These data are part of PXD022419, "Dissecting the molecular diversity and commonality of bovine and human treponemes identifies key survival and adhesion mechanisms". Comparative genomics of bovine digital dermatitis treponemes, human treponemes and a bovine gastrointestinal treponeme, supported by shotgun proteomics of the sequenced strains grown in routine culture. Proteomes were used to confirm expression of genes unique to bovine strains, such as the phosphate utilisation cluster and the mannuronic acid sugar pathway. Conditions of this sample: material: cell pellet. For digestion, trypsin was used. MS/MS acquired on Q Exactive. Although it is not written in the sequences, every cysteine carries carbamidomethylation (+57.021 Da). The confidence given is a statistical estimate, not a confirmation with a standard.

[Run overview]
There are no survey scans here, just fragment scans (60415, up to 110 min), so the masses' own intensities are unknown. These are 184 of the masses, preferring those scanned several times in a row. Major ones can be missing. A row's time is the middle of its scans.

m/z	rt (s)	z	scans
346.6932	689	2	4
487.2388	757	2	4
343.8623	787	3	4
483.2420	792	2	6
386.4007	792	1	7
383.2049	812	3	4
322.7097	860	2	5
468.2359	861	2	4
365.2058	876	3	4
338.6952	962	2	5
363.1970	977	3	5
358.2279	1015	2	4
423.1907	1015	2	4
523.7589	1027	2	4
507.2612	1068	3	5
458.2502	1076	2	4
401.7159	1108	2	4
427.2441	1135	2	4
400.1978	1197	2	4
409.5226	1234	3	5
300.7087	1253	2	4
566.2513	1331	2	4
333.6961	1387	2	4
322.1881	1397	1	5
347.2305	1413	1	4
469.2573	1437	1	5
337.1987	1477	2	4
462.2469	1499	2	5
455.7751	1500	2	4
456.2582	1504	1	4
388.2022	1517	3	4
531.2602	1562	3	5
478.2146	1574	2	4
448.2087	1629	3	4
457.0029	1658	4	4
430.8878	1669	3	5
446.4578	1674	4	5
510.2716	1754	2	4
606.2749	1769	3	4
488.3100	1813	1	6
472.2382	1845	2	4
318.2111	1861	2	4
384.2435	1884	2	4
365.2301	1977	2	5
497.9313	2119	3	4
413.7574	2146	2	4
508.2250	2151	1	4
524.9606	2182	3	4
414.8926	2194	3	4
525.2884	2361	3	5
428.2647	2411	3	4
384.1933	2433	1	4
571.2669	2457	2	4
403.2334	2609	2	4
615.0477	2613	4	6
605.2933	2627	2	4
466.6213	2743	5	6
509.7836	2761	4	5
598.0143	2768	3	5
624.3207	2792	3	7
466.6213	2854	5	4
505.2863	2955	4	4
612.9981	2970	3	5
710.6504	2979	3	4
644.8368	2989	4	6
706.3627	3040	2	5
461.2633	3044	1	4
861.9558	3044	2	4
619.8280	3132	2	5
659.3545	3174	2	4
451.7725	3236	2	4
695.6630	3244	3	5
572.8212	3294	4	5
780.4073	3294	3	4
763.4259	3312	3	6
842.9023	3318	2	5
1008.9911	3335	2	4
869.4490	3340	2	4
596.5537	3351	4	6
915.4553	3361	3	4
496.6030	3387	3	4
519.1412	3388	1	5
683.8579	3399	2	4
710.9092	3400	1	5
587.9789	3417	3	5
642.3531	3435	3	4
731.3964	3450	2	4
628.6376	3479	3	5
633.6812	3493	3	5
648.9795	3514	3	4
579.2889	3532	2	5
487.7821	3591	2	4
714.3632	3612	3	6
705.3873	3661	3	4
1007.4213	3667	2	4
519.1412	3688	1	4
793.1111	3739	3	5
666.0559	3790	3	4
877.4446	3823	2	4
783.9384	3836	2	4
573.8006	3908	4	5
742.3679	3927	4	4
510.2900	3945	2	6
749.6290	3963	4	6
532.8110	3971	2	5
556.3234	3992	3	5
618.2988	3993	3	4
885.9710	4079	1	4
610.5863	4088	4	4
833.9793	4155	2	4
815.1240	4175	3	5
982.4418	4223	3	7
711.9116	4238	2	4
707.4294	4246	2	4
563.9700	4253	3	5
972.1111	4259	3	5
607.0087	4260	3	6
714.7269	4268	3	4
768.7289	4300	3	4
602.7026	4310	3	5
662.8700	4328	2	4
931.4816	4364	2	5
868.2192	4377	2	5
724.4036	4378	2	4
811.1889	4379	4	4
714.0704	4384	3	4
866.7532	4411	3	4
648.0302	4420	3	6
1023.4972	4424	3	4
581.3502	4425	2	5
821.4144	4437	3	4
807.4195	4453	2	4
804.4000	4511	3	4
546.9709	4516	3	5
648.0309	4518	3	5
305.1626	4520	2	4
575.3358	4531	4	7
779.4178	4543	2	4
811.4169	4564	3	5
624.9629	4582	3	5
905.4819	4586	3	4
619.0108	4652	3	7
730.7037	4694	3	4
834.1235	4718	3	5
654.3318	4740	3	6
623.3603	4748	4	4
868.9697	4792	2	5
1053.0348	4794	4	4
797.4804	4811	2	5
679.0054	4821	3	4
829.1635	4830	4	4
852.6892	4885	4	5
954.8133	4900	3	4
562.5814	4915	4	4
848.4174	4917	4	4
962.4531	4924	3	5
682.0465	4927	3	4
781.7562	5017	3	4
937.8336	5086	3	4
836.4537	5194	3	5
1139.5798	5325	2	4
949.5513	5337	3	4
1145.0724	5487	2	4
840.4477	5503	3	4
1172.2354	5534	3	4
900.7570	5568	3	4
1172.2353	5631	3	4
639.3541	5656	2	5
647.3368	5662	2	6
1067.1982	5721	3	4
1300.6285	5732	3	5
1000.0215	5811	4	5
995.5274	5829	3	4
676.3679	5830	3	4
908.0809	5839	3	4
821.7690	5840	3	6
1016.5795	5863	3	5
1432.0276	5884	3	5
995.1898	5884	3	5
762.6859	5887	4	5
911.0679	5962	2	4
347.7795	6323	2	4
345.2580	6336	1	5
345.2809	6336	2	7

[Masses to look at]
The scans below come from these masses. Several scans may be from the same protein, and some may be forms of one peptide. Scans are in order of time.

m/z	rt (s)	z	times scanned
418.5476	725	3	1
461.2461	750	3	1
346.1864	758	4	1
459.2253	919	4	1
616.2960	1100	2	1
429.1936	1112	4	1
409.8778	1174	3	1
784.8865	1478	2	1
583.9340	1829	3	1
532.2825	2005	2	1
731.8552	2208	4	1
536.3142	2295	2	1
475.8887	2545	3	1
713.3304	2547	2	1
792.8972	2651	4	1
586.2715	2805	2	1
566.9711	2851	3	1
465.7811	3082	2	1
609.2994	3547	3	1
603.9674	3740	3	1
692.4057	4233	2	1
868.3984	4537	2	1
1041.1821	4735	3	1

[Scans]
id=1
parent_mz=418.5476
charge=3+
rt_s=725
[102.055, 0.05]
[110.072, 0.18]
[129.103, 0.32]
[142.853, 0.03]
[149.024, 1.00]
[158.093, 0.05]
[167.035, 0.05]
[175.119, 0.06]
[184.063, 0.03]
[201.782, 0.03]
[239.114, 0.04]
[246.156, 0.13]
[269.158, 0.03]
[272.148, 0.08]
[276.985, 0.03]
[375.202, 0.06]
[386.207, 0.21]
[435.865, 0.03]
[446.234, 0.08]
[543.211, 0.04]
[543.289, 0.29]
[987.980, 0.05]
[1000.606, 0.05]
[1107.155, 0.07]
Peptide candidates: {"NEHTTKPAEAR": "confident, 99%"}
From: Protein GrpE (grpE, A0A0B7GTD2, Treponema phagedenis)
Matched peaks: imm. E = 102.055 | imm. H = 110.072 | y1-NH3 = 158.093 | y1 = 175.119 | y2 = 246.156 | y5^2 = 272.148 | y3 = 375.202 | y4 = 446.234 | y5 = 543.289

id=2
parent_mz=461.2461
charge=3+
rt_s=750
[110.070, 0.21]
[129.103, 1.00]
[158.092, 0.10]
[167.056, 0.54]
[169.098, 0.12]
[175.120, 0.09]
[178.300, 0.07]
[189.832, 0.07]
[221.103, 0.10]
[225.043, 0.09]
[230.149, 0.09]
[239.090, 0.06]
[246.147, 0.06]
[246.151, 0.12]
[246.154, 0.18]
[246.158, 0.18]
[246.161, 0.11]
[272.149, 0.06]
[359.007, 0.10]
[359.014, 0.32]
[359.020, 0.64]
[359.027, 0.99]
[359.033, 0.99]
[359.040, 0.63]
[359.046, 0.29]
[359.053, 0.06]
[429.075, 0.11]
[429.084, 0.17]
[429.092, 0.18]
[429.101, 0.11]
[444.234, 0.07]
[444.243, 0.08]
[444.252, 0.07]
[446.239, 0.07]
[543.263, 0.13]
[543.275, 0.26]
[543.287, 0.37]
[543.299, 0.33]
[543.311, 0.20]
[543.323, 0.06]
Against scan 1, this peptide measures about 128.10 Da heavier. Recurring here: that scan's y1, y2, y4, y5 and y5^2.
Peptide candidates: {"KNEHTTKPAEAR": "fairly confident, 90%"}
From: Protein GrpE (grpE, A0A0B7GTD2, Treponema phagedenis)
Matched peaks: imm. H = 110.070 | y1-NH3 = 158.092 | y1 = 175.120 | y2 = 246.158 | y5^2 = 272.149 | y4 = 446.239 | y5 = 543.287

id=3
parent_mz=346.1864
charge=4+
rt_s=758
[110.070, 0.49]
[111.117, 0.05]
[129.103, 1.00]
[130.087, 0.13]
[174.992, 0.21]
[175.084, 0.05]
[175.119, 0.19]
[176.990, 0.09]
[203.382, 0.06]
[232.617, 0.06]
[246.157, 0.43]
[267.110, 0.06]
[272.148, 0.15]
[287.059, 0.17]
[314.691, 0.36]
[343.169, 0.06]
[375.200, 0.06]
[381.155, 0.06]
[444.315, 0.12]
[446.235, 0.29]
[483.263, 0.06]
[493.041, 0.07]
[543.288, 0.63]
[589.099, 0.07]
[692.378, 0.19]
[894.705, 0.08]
The same neutral mass as scan 2, in a different charge state and at about the same time. Shared peaks include scan 2's y1, y2, y4, y5 and y5^2.
Peptide candidates: {"KNEHTTKPAEAR": "fairly confident, 90%"}
From: Protein GrpE (grpE, A0A0B7GTD2, Treponema phagedenis)
Matched peaks: imm. H = 110.070 | y1 = 175.119 | y2 = 246.157 | int. EH = 267.110 | y5^2 = 272.148 | y3 = 375.200 | y4 = 446.235 | y5 = 543.288

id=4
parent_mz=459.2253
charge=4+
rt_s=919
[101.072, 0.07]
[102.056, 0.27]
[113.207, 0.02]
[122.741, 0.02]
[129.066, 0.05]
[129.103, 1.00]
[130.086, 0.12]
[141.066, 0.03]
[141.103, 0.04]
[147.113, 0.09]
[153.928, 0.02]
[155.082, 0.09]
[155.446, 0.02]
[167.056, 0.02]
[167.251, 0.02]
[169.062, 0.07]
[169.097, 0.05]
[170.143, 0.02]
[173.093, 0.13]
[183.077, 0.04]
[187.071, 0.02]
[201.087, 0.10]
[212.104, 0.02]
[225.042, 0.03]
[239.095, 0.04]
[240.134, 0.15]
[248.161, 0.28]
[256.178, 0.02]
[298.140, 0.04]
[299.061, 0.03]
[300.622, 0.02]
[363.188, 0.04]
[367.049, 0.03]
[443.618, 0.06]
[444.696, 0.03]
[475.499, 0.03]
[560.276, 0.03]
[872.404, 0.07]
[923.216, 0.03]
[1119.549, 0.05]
Peptide candidates: {"EGAEAEKPAETTEKDTK": "fairly confident, 90%"}
From: Protein GrpE (grpE, A0A0B7GTD2, Treponema phagedenis)
Matched peaks: a1 = 102.056 | y1-H2O = 129.103 | y1-NH3 = 130.086 | y1 = 147.113 | b2-H2O = 169.062 | y3-H2O^2 = 173.093 | b2 = 187.071 | y2 = 248.161 | int. PAE = 298.140 | y3 = 363.188 | y10^2 = 560.276 | y10 = 1119.549

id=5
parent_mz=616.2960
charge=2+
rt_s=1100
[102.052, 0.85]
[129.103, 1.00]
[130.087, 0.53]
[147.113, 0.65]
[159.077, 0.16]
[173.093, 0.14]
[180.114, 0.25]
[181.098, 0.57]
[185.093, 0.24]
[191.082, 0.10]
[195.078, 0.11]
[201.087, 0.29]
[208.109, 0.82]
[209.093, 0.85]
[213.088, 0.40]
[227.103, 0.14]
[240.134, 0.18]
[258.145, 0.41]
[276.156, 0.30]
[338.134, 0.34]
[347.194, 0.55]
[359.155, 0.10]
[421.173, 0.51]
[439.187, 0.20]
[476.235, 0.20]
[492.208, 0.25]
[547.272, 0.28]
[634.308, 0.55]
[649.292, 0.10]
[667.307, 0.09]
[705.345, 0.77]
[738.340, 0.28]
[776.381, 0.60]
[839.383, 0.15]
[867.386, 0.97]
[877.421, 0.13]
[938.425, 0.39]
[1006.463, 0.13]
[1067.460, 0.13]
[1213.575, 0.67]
Peptide candidates: {"QPETAASAEAEK": "confident, 99%"}
From: Protein GrpE (grpE, A0A0B7GTD2, Treponema phagedenis)
Matched peaks: y1-H2O = 129.103 | y1-NH3 = 130.087 | y1 = 147.113 | int. AS = 159.077 | int. TA = 173.093 | int. AE = 201.087 | b2-H2O = 208.109 | b2-NH3 = 209.093 | int. PE = 227.103 | y2-H2O = 258.145 | y2 = 276.156 | b3-NH3 = 338.134 | y3 = 347.194 | int. ASAE = 359.155 | b4-NH3 = 439.187 | y4 = 476.235 | y5 = 547.272 | y6 = 634.308 | b7-H2O = 667.307 | y7 = 705.345 | b8-H2O = 738.340 | y8 = 776.381 | b9-H2O = 867.386 | y9 = 877.421 | b10-H2O = 938.425 | y10 = 1006.463 | b11-H2O = 1067.460

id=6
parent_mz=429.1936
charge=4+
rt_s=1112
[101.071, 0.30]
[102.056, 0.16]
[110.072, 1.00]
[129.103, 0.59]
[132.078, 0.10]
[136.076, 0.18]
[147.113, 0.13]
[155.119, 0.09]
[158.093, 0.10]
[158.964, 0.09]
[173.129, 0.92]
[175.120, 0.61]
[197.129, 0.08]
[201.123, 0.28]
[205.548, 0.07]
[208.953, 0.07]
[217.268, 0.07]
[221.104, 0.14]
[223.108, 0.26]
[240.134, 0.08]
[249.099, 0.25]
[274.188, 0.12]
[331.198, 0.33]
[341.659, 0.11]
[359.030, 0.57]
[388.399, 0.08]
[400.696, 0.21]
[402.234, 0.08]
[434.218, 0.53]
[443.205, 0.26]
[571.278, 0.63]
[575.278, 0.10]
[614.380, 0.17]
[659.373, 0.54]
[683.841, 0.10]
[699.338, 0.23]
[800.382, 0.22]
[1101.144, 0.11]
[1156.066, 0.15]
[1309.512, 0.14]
Peptide candidates: {"M[Oxidation]QHEDGSITQHCVR": "fairly confident, 90%"}
From: Cell division protein DedD (FUT82_00650, A0A0B7GUI1, Treponema phagedenis)
Matched peaks: imm. Q = 101.071 | imm. E = 102.056 | imm. H = 110.072 | y1-NH3 = 158.093 | y1 = 175.120 | y2 = 274.188 | y5-NH3^2 = 341.659 | y6^2 = 400.696 | y3 = 434.218 | y4 = 571.278 | y5 = 699.338 | y6 = 800.382

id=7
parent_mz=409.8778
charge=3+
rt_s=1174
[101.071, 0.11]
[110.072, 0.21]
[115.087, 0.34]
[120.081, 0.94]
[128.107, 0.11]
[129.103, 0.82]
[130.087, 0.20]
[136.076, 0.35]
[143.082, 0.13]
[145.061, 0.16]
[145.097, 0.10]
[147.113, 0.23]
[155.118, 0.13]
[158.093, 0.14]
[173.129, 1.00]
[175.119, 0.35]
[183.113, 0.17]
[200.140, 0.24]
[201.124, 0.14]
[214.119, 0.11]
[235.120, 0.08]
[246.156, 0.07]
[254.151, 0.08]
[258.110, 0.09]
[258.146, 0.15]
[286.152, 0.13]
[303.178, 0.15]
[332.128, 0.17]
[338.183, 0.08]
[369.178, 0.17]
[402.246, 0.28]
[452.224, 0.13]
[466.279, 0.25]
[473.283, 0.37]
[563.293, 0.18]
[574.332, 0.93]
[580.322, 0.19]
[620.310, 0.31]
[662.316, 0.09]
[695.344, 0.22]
Peptide candidates: {"KAADFDNYRK": "confident, 99%"}
From: Protein GrpE (grpE, A0A0B7GTD2, Treponema phagedenis)
Matched peaks: imm. F = 120.081 | y1-H2O = 129.103 | y1-NH3 = 130.087 | imm. Y = 136.076 | y1 = 147.113 | b2-NH3 = 183.113 | b2 = 200.140 | b3-NH3 = 254.151 | int. AAD = 258.110 | b4-NH3 = 369.178 | y3 = 466.279 | y4-NH3 = 563.293 | y4 = 580.322 | y5 = 695.344
Probable co-eluting peptide: SGVTAVGAR [z=2] - b2 = 145.061 | y1 = 175.119 | y2 = 246.156 | y3 = 303.178 | y4 = 402.246 | y5 = 473.283 | y6 = 574.332

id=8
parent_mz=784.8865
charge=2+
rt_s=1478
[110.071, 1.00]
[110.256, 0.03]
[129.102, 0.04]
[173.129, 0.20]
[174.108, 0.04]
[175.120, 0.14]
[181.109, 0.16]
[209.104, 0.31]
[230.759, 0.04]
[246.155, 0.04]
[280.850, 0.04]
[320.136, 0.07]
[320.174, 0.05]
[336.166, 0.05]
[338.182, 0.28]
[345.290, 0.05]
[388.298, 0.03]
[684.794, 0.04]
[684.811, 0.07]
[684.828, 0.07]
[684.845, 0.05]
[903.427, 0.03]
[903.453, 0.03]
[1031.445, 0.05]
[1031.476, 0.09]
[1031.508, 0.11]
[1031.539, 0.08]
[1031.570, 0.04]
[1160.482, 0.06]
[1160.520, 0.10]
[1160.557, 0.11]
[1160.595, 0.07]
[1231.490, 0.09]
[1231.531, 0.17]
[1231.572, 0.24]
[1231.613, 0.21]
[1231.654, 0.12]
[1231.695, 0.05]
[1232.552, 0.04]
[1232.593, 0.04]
Peptide candidates: {"TVHAEQNAICQAAR": "confident, 99%"}
From: Cell division protein DedD (FUT82_00650, A0A0B7GUI1, Treponema phagedenis)
Matched peaks: imm. H = 110.071 | a2 = 173.129 | y1 = 175.120 | int. HA-CO = 181.109 | int. HA = 209.104 | y2 = 246.155 | b3-H2O = 320.174 | b3 = 338.182 | y12^2 = 684.828 | y8 = 903.453 | y9 = 1031.508 | y10 = 1160.557 | y11 = 1231.572

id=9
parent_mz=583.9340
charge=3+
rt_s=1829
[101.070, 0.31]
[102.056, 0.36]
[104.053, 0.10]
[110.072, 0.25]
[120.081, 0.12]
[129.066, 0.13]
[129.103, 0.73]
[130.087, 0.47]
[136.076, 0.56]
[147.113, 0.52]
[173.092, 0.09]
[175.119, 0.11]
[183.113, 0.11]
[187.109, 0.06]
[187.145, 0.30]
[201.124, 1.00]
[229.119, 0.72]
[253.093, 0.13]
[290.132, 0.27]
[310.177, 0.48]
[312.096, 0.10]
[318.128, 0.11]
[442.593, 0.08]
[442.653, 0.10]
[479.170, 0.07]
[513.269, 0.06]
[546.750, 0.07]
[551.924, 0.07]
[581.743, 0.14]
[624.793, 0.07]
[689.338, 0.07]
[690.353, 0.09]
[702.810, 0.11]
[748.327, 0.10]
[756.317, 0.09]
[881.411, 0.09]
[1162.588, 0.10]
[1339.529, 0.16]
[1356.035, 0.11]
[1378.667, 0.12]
Peptide candidates: unknown

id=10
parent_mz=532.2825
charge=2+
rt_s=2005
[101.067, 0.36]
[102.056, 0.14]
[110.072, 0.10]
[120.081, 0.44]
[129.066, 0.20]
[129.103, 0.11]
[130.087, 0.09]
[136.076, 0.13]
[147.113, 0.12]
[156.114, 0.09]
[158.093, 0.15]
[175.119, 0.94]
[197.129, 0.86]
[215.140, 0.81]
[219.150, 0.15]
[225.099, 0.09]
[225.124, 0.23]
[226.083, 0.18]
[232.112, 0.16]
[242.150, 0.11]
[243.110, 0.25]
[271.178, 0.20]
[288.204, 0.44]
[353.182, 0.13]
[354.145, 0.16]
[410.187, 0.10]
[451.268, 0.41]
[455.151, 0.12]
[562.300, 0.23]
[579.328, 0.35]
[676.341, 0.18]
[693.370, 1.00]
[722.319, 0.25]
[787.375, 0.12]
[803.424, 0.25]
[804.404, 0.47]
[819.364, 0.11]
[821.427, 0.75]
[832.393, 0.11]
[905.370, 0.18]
Peptide candidates: {"ELQNQYLR": "confident, 99%"}
From: Protein GrpE (grpE, A0A0B7GTD2, Treponema phagedenis)
Matched peaks: a1 = 102.056 | imm. Y = 136.076 | y1-NH3 = 158.093 | y1 = 175.119 | a2 = 215.140 | b2-H2O = 225.124 | int. LQ = 242.150 | int. QN = 243.110 | y2-NH3 = 271.178 | y2 = 288.204 | b3-H2O = 353.182 | y3 = 451.268 | y4-NH3 = 562.300 | y4 = 579.328 | y5-NH3 = 676.341 | y5 = 693.370 | y6-NH3 = 804.404 | y6 = 821.427

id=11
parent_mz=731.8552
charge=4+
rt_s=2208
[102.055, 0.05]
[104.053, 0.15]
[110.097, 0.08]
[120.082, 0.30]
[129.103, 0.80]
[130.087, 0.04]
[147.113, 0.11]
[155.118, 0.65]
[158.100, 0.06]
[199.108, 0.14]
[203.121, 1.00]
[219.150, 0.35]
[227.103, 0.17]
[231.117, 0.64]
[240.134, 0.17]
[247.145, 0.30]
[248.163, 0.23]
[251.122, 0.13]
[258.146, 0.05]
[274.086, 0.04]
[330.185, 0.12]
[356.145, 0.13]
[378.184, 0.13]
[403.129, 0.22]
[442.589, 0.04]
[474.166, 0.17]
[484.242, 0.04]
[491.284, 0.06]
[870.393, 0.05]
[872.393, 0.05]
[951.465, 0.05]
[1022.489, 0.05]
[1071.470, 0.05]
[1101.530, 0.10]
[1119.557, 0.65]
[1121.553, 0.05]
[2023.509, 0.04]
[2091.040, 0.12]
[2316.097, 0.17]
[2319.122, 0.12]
Compared with scan 4, this peptide measures about 1090.52 Da heavier. The peaks in common include that scan's y1, y2 and y10.
Peptide candidates: {"VMVFMPEEKEGAEAEKPAETTEKDTK": "fairly confident, 90%"}
From: Protein GrpE (grpE, A0A0B7GTD2, Treponema phagedenis)
Matched peaks: imm. E = 102.055 | imm. M = 104.053 | imm. F = 120.082 | y1-H2O = 129.103 | y1-NH3 = 130.087 | y1 = 147.113 | int. PE-CO = 199.108 | a2 = 203.121 | int. VF-CO = 219.150 | int. PE = 227.103 | b2 = 231.117 | int. EK-H2O = 240.134 | int. VF = 247.145 | y2 = 248.163 | int. EK = 258.146 | b3 = 330.185 | int. PEE = 356.145 | int. MVF = 378.184 | int. PEEK = 484.242 | y4 = 491.284 | y8 = 951.465 | y9 = 1022.489 | y10-H2O = 1101.530 | y10 = 1119.557 | y19 = 2091.040

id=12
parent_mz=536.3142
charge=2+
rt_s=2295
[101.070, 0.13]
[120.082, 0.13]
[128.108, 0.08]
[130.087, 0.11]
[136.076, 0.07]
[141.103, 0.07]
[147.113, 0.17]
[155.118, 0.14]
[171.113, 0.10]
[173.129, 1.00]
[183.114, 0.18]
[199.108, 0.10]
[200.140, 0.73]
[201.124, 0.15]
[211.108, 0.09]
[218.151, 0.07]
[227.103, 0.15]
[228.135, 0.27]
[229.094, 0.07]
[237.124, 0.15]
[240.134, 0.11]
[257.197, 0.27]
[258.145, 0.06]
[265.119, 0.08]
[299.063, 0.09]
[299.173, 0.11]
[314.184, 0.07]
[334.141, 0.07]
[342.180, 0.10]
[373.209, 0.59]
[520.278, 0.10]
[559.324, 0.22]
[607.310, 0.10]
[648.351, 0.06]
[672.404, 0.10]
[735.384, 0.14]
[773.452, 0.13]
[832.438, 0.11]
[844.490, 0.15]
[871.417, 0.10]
Peptide candidates: {"NLATIGGNIAK": "confident, 99%"}
From: FAD binding domain in molybdopterin dehydrogenase (FUT82_16250, A0A0B7H284, Treponema phagedenis)
Matched peaks: y1-NH3 = 130.087 | y1 = 147.113 | a2 = 200.140 | y2-NH3 = 201.124 | b2-NH3 = 211.108 | y2 = 218.151 | b2 = 228.135 | int. GGN = 229.094 | b3 = 299.173 | int. IGGN = 342.180 | y6 = 559.324 | y7 = 672.404 | y8 = 773.452 | y9 = 844.490
Probable co-eluting peptide: TVTYSFPEK [z=2] - y3 = 373.209 | y4 = 520.278 | y5 = 607.310 | y7 = 871.417

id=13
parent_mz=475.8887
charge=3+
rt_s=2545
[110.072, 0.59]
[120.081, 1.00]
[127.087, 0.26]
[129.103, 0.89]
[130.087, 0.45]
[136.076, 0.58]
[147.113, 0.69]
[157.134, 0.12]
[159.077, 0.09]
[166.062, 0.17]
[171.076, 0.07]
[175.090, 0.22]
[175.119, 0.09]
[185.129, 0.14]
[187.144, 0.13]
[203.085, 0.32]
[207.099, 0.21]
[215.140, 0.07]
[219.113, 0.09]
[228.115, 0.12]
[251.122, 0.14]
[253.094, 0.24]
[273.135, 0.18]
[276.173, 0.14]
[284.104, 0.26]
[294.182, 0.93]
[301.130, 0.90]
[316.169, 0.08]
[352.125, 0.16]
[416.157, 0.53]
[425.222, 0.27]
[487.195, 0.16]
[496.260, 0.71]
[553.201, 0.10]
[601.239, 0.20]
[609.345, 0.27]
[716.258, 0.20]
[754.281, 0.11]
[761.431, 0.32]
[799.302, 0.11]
Peptide candidates: {"YHDANDTIAMFK": "confident, 99%"}
From: Cell division protein DedD (FUT82_00650, A0A0B7GUI1, Treponema phagedenis)
Matched peaks: imm. H = 110.072 | imm. F = 120.081 | y1-H2O = 129.103 | y1-NH3 = 130.087 | imm. Y = 136.076 | y1 = 147.113 | int. IA-CO = 157.134 | int. AM-CO = 175.090 | int. IA = 185.129 | int. TI-CO = 187.144 | int. AM = 203.085 | int. TI = 215.140 | int. HD = 253.094 | a2 = 273.135 | y2-H2O = 276.173 | y2 = 294.182 | b2 = 301.130 | int. IAM = 316.169 | b3 = 416.157 | y3 = 425.222 | b4 = 487.195 | y4 = 496.260 | b5 = 601.239 | y5 = 609.345 | b6 = 716.258 | b7-H2O = 799.302

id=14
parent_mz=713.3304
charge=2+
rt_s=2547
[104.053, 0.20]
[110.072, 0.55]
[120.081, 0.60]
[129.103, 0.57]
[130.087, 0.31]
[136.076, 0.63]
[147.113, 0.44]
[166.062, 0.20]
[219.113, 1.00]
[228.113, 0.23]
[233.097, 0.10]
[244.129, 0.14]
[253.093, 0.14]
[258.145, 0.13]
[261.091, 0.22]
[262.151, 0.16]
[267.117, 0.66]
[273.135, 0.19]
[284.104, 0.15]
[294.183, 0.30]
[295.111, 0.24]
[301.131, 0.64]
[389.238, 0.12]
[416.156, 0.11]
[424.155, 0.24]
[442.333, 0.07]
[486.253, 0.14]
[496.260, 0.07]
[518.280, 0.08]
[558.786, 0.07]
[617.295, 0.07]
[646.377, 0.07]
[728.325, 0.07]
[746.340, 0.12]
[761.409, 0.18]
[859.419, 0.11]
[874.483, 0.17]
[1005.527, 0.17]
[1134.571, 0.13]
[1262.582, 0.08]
The same neutral mass as scan 13, at another charge and at about the same time. Shared peaks include scan 13's b2, b3, y1, y2 and y4.
Peptide candidates: {"YHDANDTIAMFK": "confident, 99%"}
From: Cell division protein DedD (FUT82_00650, A0A0B7GUI1, Treponema phagedenis)
Matched peaks: imm. M = 104.053 | imm. H = 110.072 | imm. F = 120.081 | y1-H2O = 129.103 | y1-NH3 = 130.087 | imm. Y = 136.076 | y1 = 147.113 | int. HD = 253.093 | a2 = 273.135 | y2 = 294.183 | b2 = 301.131 | b3 = 416.156 | y4 = 496.260 | y11 = 1262.582

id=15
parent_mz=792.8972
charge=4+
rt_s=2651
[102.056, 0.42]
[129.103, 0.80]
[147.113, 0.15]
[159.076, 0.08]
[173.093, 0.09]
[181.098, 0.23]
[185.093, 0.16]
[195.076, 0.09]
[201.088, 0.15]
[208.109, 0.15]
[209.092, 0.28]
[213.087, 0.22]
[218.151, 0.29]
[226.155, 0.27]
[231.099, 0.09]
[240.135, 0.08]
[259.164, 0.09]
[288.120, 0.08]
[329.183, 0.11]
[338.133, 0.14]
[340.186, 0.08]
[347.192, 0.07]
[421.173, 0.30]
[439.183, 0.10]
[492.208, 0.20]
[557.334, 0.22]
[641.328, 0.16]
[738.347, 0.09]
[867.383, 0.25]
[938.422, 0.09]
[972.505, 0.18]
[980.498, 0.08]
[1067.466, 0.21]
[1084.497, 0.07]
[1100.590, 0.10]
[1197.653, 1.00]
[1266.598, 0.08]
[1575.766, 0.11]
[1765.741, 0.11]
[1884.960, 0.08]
Peptide candidates: {"QPETAASAEAEKAAETSAEVPKTEANPLEAK": "fairly confident, 90%"}
From: Protein GrpE (grpE, A0A0B7GTD2, Treponema phagedenis)
Matched peaks: imm. E = 102.056 | y1-H2O = 129.103 | y1 = 147.113 | int. AS = 159.076 | int. TA = 173.093 | int. AE = 201.088 | b2-H2O = 208.109 | b2-NH3 = 209.092 | int. ET-H2O = 213.087 | y2 = 218.151 | int. PK = 226.155 | int. ET = 231.099 | int. SAE = 288.120 | y3-H2O = 329.183 | b3-NH3 = 338.133 | int. PLE = 340.186 | y3 = 347.192 | b4-NH3 = 439.183 | y5 = 557.334 | int. PKTEAN = 641.328 | b8-H2O = 738.347 | b9-H2O = 867.383 | b10-H2O = 938.422 | y9 = 972.505 | b11-H2O = 1067.466 | y10 = 1100.590 | y11 = 1197.653 | b13-H2O = 1266.598 | y18 = 1884.960

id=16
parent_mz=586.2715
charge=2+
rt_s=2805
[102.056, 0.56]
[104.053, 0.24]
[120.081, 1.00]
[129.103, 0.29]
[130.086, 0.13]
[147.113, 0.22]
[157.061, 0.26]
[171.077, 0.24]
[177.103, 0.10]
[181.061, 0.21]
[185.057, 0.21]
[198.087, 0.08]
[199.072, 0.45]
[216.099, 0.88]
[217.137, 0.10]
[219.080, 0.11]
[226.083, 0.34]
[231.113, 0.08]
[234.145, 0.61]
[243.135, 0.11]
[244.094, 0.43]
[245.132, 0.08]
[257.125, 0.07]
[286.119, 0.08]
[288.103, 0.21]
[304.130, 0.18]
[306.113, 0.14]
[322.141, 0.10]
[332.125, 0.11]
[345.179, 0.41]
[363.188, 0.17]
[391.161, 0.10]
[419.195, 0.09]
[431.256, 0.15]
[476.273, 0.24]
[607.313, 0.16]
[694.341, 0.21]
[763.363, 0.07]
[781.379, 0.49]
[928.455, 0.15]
Peptide candidates: {"NEFSSMLESK": "confident, 99%"}
From: Protein GrpE (grpE, A0A0B7GTD2, Treponema phagedenis)
Matched peaks: imm. E = 102.056 | imm. M = 104.053 | imm. F = 120.081 | y1-H2O = 129.103 | y1-NH3 = 130.086 | y1 = 147.113 | a2 = 216.099 | int. ML-CO = 217.137 | int. SM = 219.080 | b2-H2O = 226.083 | y2 = 234.145 | int. LE = 243.135 | b2 = 244.094 | int. ML = 245.132 | int. SSM-H2O = 288.103 | int. FSS-H2O = 304.130 | int. SSM = 306.113 | int. FSS = 322.141 | y3-H2O = 345.179 | y3 = 363.188 | b3 = 391.161 | int. SSML = 419.195 | y4 = 476.273 | y5 = 607.313 | y6 = 694.341 | y7-H2O = 763.363 | y7 = 781.379 | y8 = 928.455

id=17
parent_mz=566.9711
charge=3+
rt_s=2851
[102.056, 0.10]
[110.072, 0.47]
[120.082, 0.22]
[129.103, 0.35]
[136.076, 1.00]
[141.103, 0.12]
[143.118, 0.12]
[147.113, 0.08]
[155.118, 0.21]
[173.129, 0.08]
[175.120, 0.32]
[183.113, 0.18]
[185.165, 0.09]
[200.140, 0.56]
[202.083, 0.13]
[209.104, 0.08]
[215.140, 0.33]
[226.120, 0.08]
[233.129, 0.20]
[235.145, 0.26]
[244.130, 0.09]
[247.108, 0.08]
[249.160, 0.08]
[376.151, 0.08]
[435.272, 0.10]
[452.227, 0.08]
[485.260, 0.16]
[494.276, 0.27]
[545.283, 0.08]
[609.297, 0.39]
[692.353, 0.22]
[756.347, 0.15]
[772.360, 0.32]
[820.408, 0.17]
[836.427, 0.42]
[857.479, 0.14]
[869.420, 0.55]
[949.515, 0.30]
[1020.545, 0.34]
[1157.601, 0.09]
Peptide candidates: {"NISNIHAIGGGTEFLR": "fairly confident, 90%"}
From: FAD binding domain in molybdopterin dehydrogenase (FUT82_16250, A0A0B7H284, Treponema phagedenis)
Matched peaks: imm. E = 102.056 | imm. H = 110.072 | imm. F = 120.082 | y1 = 175.120 | a2 = 200.140 | y3 = 435.272 | int. SNIH = 452.227 | y8 = 836.427 | y9 = 949.515 | y10 = 1020.545 | y11 = 1157.601

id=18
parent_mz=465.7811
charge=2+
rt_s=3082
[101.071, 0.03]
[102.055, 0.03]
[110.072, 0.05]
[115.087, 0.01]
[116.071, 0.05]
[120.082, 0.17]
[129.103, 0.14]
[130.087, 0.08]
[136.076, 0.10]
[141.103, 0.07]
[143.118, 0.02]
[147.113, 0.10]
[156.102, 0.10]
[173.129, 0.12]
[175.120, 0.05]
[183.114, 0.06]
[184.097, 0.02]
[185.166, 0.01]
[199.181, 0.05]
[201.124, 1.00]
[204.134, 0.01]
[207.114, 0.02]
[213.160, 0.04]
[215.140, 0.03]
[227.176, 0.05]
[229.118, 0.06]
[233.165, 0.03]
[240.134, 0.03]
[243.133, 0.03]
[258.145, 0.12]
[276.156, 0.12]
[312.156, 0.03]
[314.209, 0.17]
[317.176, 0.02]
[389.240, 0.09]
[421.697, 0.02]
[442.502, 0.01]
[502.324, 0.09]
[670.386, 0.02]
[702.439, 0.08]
Peptide candidates: {"DITVLIEK": "confident, 99%"}
From: FAD binding domain in molybdopterin dehydrogenase (FUT82_16250, A0A0B7H284, Treponema phagedenis)
Matched peaks: imm. E = 102.055 | y1-H2O = 129.103 | y1-NH3 = 130.087 | y1 = 147.113 | int. VL-CO = 185.166 | int. LI-CO = 199.181 | a2 = 201.124 | int. VL = 213.160 | int. IT = 215.140 | int. LI = 227.176 | b2 = 229.118 | int. IE = 243.133 | y2-H2O = 258.145 | y2 = 276.156 | b3-H2O = 312.156 | int. ITV = 314.209 | y3 = 389.240 | y4 = 502.324 | y6 = 702.439

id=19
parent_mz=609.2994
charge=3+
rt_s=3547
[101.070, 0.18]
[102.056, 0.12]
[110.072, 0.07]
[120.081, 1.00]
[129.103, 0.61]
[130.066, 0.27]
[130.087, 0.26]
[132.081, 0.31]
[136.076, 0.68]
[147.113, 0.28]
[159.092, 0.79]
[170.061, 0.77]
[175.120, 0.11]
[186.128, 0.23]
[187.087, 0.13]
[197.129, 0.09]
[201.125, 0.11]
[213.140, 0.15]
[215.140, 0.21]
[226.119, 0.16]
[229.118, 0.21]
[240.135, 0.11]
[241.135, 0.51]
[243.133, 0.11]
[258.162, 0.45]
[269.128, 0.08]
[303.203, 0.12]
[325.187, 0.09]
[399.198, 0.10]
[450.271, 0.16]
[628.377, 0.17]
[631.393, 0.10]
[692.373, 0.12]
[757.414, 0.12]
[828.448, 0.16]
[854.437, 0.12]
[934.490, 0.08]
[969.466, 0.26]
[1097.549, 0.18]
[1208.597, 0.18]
Peptide candidates: {"WVELAQEDFEQFGVK as its M+1 isotope": "fairly confident, 90%"}
Matched peaks: imm. Q = 101.070 | imm. E = 102.056 | imm. F = 120.081 | y1-H2O = 129.103 | y1-NH3 = 130.087 | y1 = 147.113 | imm. W = 159.092 | a2 = 258.162 | y3 = 303.203 | y4 = 450.271 | y7 = 854.437 | y8 = 969.466

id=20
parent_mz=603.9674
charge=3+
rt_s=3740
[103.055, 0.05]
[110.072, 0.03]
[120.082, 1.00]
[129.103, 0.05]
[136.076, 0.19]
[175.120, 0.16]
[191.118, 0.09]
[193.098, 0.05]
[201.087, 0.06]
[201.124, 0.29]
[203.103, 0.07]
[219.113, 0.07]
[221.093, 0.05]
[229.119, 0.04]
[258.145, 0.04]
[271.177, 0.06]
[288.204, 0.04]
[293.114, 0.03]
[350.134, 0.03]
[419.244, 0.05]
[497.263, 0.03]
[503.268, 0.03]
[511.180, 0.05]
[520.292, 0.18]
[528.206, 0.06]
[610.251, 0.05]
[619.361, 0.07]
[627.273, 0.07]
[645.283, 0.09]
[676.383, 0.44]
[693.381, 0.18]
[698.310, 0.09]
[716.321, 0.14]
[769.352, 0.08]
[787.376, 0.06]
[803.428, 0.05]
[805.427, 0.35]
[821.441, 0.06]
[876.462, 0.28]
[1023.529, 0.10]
Peptide candidates: {"QSEGGSVAAFAEGVTMIR": "confident, 99%"}
From: Protein GrpE (grpE, A0A0B7GTD2, Treponema phagedenis)
Matched peaks: imm. F = 120.082 | y1 = 175.120 | int. AF-CO = 191.118 | int. AE = 201.087 | int. VT = 201.124 | int. AF = 219.113 | int. SVA = 258.145 | y2-NH3 = 271.177 | y2 = 288.204 | y3 = 419.244 | y4-NH3 = 503.268 | y4 = 520.292 | b6-H2O = 528.206 | y5 = 619.361 | b7-H2O = 627.273 | b7 = 645.283 | y6 = 676.383 | b8-H2O = 698.310 | b8 = 716.321 | b9-H2O = 769.352 | y7 = 805.427 | y8 = 876.462 | y9 = 1023.529

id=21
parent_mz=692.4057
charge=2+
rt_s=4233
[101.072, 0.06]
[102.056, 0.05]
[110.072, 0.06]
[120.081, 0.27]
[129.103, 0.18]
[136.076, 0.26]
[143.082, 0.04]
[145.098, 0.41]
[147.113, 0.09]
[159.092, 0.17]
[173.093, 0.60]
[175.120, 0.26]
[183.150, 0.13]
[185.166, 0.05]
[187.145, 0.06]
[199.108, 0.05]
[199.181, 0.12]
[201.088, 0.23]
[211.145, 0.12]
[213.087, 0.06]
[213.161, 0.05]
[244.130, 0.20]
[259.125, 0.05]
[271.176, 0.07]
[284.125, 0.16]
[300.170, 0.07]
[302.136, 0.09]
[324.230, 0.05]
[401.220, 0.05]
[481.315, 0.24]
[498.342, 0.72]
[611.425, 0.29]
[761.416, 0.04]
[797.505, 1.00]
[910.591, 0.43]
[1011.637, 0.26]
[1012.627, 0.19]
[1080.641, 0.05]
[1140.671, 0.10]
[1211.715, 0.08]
Peptide candidates: {"TAAETLWLPIIR": "confident, 99%"}
From: FAD binding domain in molybdopterin dehydrogenase (FUT82_16250, A0A0B7H284, Treponema phagedenis)
Matched peaks: imm. E = 102.056 | int. AA = 143.082 | a2 = 145.098 | imm. W = 159.092 | b2 = 173.093 | y1 = 175.120 | int. LP-CO = 183.150 | int. AE = 201.088 | int. LP = 211.145 | b3 = 244.130 | y2-NH3 = 271.176 | int. AET-H2O = 284.125 | int. LW = 300.170 | int. AET = 302.136 | int. LPI = 324.230 | int. TLW = 401.220 | y4-NH3 = 481.315 | y4 = 498.342 | y5 = 611.425 | y6 = 797.505 | y7 = 910.591 | y8 = 1011.637 | y9 = 1140.671 | y10 = 1211.715

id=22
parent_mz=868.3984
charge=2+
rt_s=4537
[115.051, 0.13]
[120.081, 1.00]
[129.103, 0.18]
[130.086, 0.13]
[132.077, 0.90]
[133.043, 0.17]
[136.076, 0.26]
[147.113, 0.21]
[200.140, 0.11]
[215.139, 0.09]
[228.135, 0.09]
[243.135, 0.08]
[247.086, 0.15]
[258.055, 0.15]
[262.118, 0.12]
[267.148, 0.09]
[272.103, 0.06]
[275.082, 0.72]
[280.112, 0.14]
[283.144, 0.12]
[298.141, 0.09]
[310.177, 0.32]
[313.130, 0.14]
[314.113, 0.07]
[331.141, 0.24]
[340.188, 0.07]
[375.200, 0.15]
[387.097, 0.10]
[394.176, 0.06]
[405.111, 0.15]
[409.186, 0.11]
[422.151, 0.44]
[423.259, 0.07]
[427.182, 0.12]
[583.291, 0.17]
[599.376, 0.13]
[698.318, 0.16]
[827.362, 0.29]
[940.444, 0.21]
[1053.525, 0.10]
Peptide candidates: {"NCFFNLIEDCLYK": "confident, 99%"}
From: FAD binding domain in molybdopterin dehydrogenase (FUT82_16250, A0A0B7H284, Treponema phagedenis)
Matched peaks: imm. F = 120.081 | y1-H2O = 129.103 | y1-NH3 = 130.086 | imm. C(cam) = 133.043 | imm. Y = 136.076 | y1 = 147.113 | int. NL-CO = 200.140 | int. IE-CO = 215.139 | int. NL = 228.135 | int. IE = 243.135 | a2 = 247.086 | b2-NH3 = 258.055 | int. FN = 262.118 | b2 = 275.082 | y2 = 310.177 | int. FNL = 375.200 | int. EDC-H2O = 387.097 | int. EDC = 405.111 | int. FFN = 409.186 | b3 = 422.151 | y3 = 423.259 | y4 = 583.291 | y5 = 698.318 | y6 = 827.362 | y7 = 940.444 | y8 = 1053.525

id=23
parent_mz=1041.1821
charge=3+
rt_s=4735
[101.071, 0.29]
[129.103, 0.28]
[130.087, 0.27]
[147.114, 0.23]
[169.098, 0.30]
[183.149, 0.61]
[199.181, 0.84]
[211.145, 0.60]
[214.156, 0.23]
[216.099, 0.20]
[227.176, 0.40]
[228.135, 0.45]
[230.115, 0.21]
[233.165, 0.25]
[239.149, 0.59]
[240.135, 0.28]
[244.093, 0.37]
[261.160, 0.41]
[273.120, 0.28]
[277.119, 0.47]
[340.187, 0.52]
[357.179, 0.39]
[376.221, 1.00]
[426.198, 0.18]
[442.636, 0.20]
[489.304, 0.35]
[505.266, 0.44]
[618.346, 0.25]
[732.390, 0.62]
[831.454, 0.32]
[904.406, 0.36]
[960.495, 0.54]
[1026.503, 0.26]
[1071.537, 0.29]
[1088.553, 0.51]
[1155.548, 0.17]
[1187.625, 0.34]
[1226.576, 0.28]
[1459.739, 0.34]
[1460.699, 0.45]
Peptide candidates: unassigned
Seems to contain ions of: IITDSMNEMASGAVQISNAVQEVNEITQK [z=3] - y1 = 147.114 | b2 = 227.176 | y3 = 376.221 | y4 = 489.304 | y5 = 618.346 | y6 = 732.390 | y7 = 831.454 | b8 = 904.406 | y8 = 960.495 | y9 = 1088.553 | y10 = 1187.625 | y13 = 1459.739

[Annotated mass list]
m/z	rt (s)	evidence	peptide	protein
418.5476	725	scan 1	NEHTTKPAEAR	grpE
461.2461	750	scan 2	KNEHTTKPAEAR	grpE
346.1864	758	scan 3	KNEHTTKPAEAR	grpE
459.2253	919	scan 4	EGAEAEKPAETTEKDTK	grpE
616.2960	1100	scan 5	QPETAASAEAEK	grpE
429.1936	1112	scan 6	M[Oxidation]QHEDGSITQHCVR	Cell division protein DedD (A0A0B7GUI1)
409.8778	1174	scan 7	KAADFDNYRK	grpE
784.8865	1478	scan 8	TVHAEQNAICQAAR	Cell division protein DedD (A0A0B7GUI1)
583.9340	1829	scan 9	unknown	-
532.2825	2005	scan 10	ELQNQYLR	grpE
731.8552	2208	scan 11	VMVFMPEEKEGAEAEKPAETTEKDTK	grpE
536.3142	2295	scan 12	NLATIGGNIAK	FAD binding domain in molybdopterin dehydrogenase (A0A0B7H284)
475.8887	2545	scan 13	YHDANDTIAMFK	Cell division protein DedD (A0A0B7GUI1)
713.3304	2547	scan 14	YHDANDTIAMFK	Cell division protein DedD (A0A0B7GUI1)
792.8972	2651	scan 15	QPETAASAEAEKAAETSAEVPKTEANPLEAK	grpE
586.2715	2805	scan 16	NEFSSMLESK	grpE
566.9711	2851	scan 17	NISNIHAIGGGTEFLR	FAD binding domain in molybdopterin dehydrogenase (A0A0B7H284)
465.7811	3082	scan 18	DITVLIEK	FAD binding domain in molybdopterin dehydrogenase (A0A0B7H284)
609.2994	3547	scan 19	WVELAQEDFEQFGVK as its M+1 isotope	-
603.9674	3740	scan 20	QSEGGSVAAFAEGVTMIR	grpE
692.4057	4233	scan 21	TAAETLWLPIIR	FAD binding domain in molybdopterin dehydrogenase (A0A0B7H284)
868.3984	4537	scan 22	NCFFNLIEDCLYK	FAD binding domain in molybdopterin dehydrogenase (A0A0B7H284)
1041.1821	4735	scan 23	unknown	-

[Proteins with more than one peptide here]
- Scans 1, 2, 3, 4, 5, 7, 10, 11, 15, 16 and 20: 10 peptides of Protein GrpE (grpE, A0A0B7GTD2, Treponema phagedenis). These scans cover residues 7-49, 59-76, 114-141 and 195-220 of its 220 residues.
- Scans 6, 8, 13 and 14: 3 peptides of Cell division protein DedD (FUT82_00650, A0A0B7GUI1, Treponema phagedenis). These scans cover residues 70-97 and 135-146 of its 165 residues.
- Scans 12, 17, 18, 21 and 22: 5 peptides of FAD binding domain in molybdopterin dehydrogenase (FUT82_16250, A0A0B7H284, Treponema phagedenis). These scans cover residues 25-40, 109-119, 141-152, 242-249 and 266-278 of its 280 residues.